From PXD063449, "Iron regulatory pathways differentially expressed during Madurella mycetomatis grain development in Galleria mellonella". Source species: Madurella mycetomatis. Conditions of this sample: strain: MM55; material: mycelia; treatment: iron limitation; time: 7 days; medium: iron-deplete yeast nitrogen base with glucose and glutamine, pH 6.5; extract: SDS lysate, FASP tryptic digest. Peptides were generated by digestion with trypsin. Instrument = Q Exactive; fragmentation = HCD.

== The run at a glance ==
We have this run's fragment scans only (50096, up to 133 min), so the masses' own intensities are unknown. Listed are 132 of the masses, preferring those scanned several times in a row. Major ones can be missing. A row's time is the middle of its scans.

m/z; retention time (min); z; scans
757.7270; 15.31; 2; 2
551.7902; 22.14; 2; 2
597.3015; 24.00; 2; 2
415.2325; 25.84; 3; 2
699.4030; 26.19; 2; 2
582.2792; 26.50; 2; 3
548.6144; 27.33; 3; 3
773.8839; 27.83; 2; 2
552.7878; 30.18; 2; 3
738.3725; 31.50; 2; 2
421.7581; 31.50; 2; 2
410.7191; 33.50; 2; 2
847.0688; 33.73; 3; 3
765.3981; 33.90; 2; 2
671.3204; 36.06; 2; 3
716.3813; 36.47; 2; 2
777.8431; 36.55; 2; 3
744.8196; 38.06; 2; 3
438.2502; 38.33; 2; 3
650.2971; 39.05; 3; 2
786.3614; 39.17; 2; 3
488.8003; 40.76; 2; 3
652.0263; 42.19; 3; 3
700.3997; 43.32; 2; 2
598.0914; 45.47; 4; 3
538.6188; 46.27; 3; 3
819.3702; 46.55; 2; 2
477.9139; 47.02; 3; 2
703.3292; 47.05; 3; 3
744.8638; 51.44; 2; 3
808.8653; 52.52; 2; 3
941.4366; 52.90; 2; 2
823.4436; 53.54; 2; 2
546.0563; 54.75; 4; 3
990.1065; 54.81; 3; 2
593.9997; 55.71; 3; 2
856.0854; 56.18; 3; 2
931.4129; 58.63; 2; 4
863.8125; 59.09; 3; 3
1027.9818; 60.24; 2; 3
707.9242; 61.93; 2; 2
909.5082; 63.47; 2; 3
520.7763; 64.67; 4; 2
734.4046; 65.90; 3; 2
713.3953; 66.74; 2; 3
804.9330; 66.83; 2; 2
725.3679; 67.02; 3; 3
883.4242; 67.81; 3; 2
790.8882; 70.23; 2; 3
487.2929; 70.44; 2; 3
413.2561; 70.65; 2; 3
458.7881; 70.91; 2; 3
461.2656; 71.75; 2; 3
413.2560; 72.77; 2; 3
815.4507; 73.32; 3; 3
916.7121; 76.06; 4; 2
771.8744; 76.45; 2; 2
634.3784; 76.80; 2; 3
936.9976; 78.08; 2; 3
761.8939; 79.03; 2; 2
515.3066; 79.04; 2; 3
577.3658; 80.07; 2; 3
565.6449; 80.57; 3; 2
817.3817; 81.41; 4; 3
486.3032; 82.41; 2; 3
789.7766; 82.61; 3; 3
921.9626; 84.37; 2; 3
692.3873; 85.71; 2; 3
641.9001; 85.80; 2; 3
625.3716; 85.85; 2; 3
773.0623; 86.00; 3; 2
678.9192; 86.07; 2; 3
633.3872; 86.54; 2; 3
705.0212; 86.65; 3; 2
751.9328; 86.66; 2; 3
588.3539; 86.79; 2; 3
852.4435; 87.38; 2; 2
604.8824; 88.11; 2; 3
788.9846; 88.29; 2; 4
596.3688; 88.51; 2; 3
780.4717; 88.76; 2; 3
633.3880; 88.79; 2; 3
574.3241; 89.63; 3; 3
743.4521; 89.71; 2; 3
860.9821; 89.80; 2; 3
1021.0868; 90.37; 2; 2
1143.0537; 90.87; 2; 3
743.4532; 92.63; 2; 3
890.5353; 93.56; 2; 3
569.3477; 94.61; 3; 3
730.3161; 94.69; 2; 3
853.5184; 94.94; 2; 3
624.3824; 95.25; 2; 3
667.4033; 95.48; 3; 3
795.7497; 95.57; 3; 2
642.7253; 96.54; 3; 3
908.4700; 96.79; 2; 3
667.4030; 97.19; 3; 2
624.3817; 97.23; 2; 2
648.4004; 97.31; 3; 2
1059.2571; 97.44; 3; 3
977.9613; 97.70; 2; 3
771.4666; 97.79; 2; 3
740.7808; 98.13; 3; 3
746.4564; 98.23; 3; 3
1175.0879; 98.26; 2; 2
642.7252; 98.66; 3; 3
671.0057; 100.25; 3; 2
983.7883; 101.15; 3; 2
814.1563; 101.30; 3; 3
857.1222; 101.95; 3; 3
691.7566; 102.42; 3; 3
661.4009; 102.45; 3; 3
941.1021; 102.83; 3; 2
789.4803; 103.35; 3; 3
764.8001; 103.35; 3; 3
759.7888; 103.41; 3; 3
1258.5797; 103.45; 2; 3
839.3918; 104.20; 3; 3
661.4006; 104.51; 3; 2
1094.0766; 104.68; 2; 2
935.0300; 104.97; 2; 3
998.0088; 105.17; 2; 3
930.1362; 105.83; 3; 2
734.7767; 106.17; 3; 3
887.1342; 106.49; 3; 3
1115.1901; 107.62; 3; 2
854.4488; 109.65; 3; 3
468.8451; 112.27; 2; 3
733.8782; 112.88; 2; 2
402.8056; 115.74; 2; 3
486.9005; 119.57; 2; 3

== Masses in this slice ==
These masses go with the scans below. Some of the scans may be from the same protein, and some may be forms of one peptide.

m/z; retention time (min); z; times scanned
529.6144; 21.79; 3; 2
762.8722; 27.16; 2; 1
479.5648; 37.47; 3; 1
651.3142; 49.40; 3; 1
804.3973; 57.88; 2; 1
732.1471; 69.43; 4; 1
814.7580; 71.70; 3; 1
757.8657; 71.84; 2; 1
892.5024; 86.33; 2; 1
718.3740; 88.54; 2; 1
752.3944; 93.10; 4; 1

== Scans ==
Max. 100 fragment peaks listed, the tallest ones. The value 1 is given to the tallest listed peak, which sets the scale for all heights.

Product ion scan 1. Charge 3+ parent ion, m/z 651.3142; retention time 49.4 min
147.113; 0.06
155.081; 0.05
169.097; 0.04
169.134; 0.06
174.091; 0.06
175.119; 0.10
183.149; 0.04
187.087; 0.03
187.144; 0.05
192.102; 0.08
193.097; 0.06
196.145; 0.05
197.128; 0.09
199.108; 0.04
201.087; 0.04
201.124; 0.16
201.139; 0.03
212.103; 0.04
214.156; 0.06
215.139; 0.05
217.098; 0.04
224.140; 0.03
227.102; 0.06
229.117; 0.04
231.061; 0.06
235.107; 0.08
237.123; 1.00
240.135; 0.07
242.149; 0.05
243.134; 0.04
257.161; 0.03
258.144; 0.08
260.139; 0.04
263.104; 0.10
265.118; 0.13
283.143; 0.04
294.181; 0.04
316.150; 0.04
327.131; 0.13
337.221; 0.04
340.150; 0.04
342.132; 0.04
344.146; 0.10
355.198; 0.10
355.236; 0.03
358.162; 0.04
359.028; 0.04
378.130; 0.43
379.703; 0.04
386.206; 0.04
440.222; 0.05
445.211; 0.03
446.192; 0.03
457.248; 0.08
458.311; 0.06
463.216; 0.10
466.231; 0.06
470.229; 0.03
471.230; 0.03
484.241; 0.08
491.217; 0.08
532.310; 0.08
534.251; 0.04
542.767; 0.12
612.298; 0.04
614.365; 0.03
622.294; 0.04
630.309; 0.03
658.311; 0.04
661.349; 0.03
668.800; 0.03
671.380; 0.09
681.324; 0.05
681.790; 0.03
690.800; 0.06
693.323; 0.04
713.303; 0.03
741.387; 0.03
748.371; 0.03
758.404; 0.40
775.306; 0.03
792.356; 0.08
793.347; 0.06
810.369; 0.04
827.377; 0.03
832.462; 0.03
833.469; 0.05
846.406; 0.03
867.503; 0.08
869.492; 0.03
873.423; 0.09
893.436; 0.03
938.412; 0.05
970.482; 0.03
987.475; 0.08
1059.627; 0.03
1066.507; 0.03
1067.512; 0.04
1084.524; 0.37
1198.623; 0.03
Ranked matches:
1. TYFDDILPNDPEKEQK (near certain)
Protein: Protein MKT1 (MMYC01_203177, A0A175W2R9)
Ion assignments: 147.113 (y1), 237.123 (a2), 257.161 (y2-H2O), 258.144 (y2-NH3), 265.118 (b2), 327.131 (internal PND), 342.132 (internal DPE), 344.146 (internal DDI), 355.198 (internal PEK), 378.130 (internal FDD), 379.703 (y6(2+)), 386.206 (y3-H2O), 484.241 (internal PEKE), 491.217 (internal FDDI), 532.310 (y4), 534.251 (y9-NH3(2+)), 542.767 (y9(2+)), 612.298 (internal PEKEQ), 661.349 (y5), 681.324 (internal PNDPEK), 758.404 (y6), 873.423 (y7), 987.475 (y8), 1066.507 (y9-H2O), 1067.512 (y9-NH3), 1084.524 (y9)

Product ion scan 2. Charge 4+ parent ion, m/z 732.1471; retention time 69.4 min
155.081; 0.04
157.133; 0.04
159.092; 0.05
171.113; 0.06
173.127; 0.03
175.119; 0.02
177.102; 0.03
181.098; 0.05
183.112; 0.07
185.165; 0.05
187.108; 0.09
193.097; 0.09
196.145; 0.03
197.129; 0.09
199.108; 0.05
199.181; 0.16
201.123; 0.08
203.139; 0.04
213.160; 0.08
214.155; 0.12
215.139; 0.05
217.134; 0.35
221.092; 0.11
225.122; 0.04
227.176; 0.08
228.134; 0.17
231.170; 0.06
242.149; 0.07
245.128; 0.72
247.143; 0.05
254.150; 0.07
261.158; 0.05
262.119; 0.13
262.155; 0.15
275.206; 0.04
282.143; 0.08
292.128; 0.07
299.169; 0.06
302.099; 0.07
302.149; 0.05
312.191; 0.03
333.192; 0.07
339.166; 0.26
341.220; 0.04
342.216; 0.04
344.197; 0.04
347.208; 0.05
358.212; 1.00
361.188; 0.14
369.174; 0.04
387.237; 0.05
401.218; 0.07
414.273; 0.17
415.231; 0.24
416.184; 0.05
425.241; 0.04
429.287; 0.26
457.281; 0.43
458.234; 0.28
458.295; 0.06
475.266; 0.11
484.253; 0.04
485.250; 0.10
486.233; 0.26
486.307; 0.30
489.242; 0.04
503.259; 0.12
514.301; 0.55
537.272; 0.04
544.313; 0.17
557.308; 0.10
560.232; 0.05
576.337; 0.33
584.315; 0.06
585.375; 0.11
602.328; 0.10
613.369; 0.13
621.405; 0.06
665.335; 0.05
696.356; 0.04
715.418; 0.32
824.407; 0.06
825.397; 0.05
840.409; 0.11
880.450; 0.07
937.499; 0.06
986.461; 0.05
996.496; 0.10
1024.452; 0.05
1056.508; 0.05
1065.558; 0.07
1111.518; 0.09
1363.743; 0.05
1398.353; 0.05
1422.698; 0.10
Ranked matches:
1. ILTWITHGQLQVLPTLDGVASDEYKK (long shot)
Protein: Protein MKT1 (MMYC01_203177, A0A175W2R9), if the peptide is right
Ion assignments: 159.092 (imm. W), 199.181 (a2), 227.176 (b2), 275.206 (y2), 486.307 (a4), 514.301 (b4), 840.409 (y7), 996.496 (y9), 1111.518 (y10), 1422.698 (y13)

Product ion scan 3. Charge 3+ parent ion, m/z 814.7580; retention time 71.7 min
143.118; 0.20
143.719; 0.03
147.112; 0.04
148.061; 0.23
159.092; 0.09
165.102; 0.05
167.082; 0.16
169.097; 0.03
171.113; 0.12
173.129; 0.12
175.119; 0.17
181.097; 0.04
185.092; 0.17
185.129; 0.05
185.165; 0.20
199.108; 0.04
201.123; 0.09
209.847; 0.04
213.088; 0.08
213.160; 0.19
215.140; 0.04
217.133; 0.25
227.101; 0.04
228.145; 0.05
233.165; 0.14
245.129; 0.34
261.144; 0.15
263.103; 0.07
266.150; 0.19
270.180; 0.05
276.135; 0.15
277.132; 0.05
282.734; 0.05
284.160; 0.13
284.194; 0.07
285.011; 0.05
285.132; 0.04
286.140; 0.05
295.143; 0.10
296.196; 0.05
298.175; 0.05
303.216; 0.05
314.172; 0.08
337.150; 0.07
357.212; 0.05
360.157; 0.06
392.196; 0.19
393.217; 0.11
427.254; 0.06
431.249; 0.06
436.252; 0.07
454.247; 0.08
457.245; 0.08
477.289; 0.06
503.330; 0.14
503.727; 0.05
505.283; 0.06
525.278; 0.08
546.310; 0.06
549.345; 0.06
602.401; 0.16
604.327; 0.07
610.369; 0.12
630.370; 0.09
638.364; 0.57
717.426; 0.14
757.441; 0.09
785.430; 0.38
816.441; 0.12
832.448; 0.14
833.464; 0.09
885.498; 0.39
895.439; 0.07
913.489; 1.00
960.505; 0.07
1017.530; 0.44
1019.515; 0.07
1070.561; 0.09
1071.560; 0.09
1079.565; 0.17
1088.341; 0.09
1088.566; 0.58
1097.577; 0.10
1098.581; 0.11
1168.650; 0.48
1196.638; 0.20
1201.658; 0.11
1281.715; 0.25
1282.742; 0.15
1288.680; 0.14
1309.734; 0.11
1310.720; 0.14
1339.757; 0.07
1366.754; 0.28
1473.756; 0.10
Ranked matches:
1. VTPFFIFDGQSIAGQDDVTVKR selected as M+2 (near certain)
Protein: Protein MKT1 (MMYC01_203177, A0A175W2R9)
Ion assignments: 173.129 (a2), 175.119 (y1), 201.123 (b2), 270.180 (a3), 298.175 (b3), 303.216 (y2), 392.196 (internal PFF), 503.330 (y4), 505.283 (internal PFFI), 602.401 (y5), 717.426 (y6), 832.448 (y7), 960.505 (y8), 1017.530 (y9), 1070.561 (y10-H2O), 1071.560 (y10-NH3), 1088.566 (y10), 1201.658 (y11), 1288.680 (y12), 1473.756 (y14)

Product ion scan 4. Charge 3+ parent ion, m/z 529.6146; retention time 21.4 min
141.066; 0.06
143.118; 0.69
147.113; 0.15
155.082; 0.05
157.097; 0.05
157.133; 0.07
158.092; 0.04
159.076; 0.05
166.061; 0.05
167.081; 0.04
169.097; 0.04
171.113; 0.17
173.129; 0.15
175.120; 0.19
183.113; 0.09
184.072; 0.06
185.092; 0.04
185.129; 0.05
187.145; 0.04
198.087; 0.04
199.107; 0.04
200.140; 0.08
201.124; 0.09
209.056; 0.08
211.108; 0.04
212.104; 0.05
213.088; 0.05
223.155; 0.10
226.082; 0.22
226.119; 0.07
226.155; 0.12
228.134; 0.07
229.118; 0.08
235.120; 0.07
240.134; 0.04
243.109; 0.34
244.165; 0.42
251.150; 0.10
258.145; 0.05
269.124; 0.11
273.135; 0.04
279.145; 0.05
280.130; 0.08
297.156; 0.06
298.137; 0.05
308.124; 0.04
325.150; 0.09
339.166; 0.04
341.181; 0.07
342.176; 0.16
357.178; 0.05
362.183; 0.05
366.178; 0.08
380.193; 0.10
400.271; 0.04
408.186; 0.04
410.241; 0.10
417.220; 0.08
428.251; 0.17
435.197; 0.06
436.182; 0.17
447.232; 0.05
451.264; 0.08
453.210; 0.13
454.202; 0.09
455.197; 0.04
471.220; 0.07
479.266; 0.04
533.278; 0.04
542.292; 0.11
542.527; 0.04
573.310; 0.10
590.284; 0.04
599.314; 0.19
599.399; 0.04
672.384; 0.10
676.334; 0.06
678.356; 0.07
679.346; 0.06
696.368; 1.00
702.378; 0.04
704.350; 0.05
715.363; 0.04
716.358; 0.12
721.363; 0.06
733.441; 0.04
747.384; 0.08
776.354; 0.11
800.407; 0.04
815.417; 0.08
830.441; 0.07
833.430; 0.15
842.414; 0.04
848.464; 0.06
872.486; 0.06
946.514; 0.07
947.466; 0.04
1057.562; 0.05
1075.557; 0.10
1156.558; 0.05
Ranked matches: no confident match

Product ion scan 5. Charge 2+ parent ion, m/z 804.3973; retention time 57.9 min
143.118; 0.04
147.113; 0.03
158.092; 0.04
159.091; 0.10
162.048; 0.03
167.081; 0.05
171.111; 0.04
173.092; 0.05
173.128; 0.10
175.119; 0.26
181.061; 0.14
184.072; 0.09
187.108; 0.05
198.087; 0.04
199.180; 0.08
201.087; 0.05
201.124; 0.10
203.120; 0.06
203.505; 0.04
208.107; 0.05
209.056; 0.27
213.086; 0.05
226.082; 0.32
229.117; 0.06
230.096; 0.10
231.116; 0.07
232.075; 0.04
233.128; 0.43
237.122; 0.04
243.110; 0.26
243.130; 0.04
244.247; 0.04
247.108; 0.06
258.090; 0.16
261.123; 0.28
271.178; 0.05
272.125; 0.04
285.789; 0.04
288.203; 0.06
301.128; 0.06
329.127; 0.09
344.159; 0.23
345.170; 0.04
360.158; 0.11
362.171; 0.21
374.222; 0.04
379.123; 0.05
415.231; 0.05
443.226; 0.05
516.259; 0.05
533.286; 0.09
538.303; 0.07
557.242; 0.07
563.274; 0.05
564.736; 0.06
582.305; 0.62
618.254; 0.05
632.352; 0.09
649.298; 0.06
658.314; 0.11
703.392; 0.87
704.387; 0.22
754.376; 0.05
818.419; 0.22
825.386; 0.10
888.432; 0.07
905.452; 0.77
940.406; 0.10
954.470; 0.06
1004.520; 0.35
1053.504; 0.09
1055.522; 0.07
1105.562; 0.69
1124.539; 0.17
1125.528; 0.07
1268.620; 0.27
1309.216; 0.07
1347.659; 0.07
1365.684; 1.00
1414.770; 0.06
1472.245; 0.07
Ranked matches:
1. NQPYTVSDAVNMLR (near certain)
Protein: Protein MKT1 (MMYC01_203177, A0A175W2R9)
Ion assignments: 158.092 (y1-NH3), 173.128 (internal TV-CO), 175.119 (y1), 187.108 (internal VS), 201.124 (internal TV), 226.082 (b2-NH3), 233.128 (internal PY-CO), 243.110 (b2), 261.123 (internal PY), 271.178 (y2-NH3), 288.203 (y2), 344.159 (internal PYT-H2O), 362.171 (internal PYT), 516.259 (y4-NH3), 533.286 (y4), 632.352 (y5), 703.392 (y6), 818.419 (y7), 888.432 (y8-NH3), 905.452 (y8), 1004.520 (y9), 1105.562 (y10), 1268.620 (y11), 1365.684 (y12)

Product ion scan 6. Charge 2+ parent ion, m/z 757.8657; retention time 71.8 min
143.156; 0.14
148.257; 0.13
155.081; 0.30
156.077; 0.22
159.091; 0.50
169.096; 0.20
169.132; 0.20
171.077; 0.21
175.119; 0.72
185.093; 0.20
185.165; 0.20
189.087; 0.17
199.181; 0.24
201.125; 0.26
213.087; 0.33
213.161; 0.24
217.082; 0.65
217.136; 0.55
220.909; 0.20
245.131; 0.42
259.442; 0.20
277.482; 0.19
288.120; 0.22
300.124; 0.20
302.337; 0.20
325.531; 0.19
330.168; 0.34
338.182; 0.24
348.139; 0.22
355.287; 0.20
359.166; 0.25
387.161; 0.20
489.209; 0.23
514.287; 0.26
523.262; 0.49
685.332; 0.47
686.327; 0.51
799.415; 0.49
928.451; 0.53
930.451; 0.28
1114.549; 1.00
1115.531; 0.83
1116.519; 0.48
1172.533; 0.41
Ranked matches:
1. TDIAWELYFNSR (near certain)
Protein: Protein MKT1 (MMYC01_203177, A0A175W2R9)
Ion assignments: 159.091 (imm. W), 175.119 (y1), 189.087 (a2), 217.082 (b2), 330.168 (b3), 359.166 (y3-NH3), 523.262 (y4), 686.327 (y5), 799.415 (y6), 928.451 (y7), 1114.549 (y8)

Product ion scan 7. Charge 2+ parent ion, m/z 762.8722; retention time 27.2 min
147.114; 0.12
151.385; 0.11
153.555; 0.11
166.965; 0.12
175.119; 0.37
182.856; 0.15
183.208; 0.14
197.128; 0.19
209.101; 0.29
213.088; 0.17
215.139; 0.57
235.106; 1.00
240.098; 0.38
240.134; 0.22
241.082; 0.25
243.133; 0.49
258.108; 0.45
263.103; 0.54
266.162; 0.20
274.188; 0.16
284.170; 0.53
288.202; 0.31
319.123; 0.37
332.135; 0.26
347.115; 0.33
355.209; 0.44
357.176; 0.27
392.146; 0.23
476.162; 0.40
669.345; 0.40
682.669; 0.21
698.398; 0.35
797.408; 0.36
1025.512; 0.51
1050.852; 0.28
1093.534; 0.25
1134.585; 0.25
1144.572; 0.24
Ranked matches:
1. IEQELDQWQAHK (very likely)
Protein: Protein MKT1 (MMYC01_203177, A0A175W2R9)
Ion assignments: 147.114 (y1), 215.139 (a2), 243.133 (b2), 266.162 (y2-H2O), 284.170 (y2), 355.209 (y3), 357.176 (internal LDQ), 669.345 (y5), 797.408 (y6), 1025.512 (y8)

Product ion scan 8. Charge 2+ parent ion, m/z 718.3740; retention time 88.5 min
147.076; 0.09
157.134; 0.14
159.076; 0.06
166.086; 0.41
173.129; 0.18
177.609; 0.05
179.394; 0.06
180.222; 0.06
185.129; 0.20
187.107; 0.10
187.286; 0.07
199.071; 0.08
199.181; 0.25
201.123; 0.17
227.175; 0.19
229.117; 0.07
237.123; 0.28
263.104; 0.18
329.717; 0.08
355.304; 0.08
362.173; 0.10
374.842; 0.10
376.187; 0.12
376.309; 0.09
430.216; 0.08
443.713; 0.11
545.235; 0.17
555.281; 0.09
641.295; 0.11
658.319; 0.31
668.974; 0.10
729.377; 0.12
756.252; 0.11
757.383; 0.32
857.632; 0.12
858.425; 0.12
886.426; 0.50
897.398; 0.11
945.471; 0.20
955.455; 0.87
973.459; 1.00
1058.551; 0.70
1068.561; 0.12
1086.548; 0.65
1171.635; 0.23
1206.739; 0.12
Ranked matches:
1. SADRDLVESILAF (near certain)
Protein: Protein MKT1 (MMYC01_203177, A0A175W2R9)
Ion assignments: 157.134 (internal LA-CO), 159.076 (b2), 166.086 (y1), 173.129 (internal SI-CO), 185.129 (internal LA), 199.181 (internal IL-CO), 201.123 (internal SI), 227.175 (internal IL), 229.117 (internal DL), 237.123 (y2), 443.713 (b8(2+)), 545.235 (b5), 641.295 (b6-NH3), 658.319 (b6), 757.383 (b7), 886.426 (b8), 955.455 (b9-H2O), 973.459 (b9), 1058.551 (a10), 1086.548 (b10)

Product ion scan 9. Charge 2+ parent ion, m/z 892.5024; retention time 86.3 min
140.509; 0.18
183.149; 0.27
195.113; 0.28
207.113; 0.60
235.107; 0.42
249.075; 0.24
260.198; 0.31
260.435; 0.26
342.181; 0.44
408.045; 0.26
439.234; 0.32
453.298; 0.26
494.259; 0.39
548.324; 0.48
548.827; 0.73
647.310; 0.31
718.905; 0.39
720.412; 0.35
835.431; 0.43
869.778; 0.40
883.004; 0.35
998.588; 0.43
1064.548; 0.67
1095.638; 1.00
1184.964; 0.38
Ranked matches:
1. SFLPPFPPLADQTIIK (very likely)
Protein: Protein MKT1 (MMYC01_203177, A0A175W2R9)
Ion assignments: 207.113 (a2), 235.107 (b2), 260.198 (y2), 342.181 (internal PPF), 439.234 (internal PPFP), 494.259 (internal PPLAD), 548.324 (y10(2+)), 718.905 (y13(2+)), 998.588 (y9), 1095.638 (y10)

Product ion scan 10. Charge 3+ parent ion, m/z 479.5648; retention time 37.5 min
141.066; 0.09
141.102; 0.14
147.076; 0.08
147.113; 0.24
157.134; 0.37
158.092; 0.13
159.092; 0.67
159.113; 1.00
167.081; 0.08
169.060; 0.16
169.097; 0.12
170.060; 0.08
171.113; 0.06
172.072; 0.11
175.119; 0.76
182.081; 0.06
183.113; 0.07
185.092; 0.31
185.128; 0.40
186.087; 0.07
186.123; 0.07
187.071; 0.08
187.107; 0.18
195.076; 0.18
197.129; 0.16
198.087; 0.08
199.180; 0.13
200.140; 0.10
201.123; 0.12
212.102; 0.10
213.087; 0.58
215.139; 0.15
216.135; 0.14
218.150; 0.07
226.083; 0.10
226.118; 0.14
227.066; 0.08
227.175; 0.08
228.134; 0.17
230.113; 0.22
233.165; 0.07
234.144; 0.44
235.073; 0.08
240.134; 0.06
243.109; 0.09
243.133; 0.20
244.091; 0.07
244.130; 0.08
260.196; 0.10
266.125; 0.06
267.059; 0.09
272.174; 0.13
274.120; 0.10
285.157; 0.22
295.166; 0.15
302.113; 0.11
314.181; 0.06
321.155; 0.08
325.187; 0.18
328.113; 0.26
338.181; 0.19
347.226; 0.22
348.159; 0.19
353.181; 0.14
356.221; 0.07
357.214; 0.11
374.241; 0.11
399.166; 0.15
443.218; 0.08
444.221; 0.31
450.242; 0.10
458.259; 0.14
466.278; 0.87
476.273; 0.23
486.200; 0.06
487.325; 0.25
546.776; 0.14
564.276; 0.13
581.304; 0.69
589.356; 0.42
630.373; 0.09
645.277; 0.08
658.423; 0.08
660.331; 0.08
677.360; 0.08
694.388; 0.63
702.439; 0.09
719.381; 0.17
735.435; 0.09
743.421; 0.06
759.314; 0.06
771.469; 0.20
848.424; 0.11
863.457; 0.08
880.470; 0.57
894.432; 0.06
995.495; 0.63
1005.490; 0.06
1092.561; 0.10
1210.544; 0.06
Ranked matches:
1. TQDPDWLDKYR (near certain)
Protein: Protein MKT1 (MMYC01_203177, A0A175W2R9)
Ion assignments: 158.092 (y1-NH3), 159.092 (imm. W), 175.119 (y1), 212.102 (b2-H2O), 213.087 (b2-NH3), 230.113 (b2), 321.155 (y2-NH3), 328.113 (b3-NH3), 338.181 (y2), 357.214 (internal LDK), 399.166 (internal PDW), 466.278 (y3), 546.776 (y8(2+)), 564.276 (y4-NH3), 581.304 (y4), 677.360 (y5-NH3), 694.388 (y5), 880.470 (y6), 995.495 (y7)

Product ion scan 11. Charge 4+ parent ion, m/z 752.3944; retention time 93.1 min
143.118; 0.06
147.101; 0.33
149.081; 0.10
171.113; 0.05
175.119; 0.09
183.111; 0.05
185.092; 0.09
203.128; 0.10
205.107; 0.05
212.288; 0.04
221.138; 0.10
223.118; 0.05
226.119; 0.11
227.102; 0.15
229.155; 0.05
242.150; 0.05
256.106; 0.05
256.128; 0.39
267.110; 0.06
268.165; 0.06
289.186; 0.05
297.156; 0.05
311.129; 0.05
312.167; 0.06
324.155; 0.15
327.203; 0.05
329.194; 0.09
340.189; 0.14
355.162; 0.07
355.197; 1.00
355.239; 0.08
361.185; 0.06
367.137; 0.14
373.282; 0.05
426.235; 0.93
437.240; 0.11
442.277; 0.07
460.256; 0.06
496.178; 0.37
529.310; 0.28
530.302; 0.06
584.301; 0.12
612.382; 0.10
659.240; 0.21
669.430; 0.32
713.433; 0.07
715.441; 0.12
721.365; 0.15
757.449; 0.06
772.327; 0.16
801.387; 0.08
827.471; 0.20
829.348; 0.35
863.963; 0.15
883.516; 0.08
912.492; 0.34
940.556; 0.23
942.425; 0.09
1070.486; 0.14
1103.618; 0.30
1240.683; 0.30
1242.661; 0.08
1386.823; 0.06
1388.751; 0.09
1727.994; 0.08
Ranked matches:
1. DNHEYLGLQLPPELFHYLNTGLIGPR (near certain)
Protein: Protein MKT1 (MMYC01_203177, A0A175W2R9)
Ion assignments: 175.119 (y1), 268.165 (internal IGP), 312.167 (y3-NH3), 324.155 (internal PPE), 329.194 (y3), 340.189 (internal PEL), 367.137 (b3), 437.240 (internal LPPE), 442.277 (y4), 496.178 (b4), 612.382 (y6), 659.240 (b5), 713.433 (y7), 721.365 (internal PPELFH), 772.327 (b6), 827.471 (y8), 829.348 (b7), 863.963 (y15(2+)), 912.492 (y16(2+)), 940.556 (y9), 942.425 (b8), 1070.486 (b9), 1103.618 (y10), 1240.683 (y11)

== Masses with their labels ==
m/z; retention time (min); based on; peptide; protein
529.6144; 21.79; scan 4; not assigned; -
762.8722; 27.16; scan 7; IEQELDQWQAHK; Protein MKT1 (A0A175W2R9)
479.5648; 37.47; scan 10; TQDPDWLDKYR; Protein MKT1 (A0A175W2R9)
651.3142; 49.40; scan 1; TYFDDILPNDPEKEQK; Protein MKT1 (A0A175W2R9)
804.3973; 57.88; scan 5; NQPYTVSDAVNMLR; Protein MKT1 (A0A175W2R9)
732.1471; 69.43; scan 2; ILTWITHGQLQVLPTLDGVASDEYKK (only a guess); Protein MKT1 (A0A175W2R9), if the peptide is right
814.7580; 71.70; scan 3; VTPFFIFDGQSIAGQDDVTVKR selected as M+2; Protein MKT1 (A0A175W2R9)
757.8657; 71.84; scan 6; TDIAWELYFNSR; Protein MKT1 (A0A175W2R9)
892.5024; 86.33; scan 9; SFLPPFPPLADQTIIK; Protein MKT1 (A0A175W2R9)
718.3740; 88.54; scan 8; SADRDLVESILAF; Protein MKT1 (A0A175W2R9)
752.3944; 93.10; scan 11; DNHEYLGLQLPPELFHYLNTGLIGPR; Protein MKT1 (A0A175W2R9)

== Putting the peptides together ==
- Scans 1, 3, 5, 6, 7, 8, 9, 10 and 11: 9 peptides of Protein MKT1 (MMYC01_203177, A0A175W2R9). These scans cover residues 62-95, 103-114, 229-258, 277-287, 316-341, 607-619 and 656-671 of its 731 residues. Scan 2 may belong here too.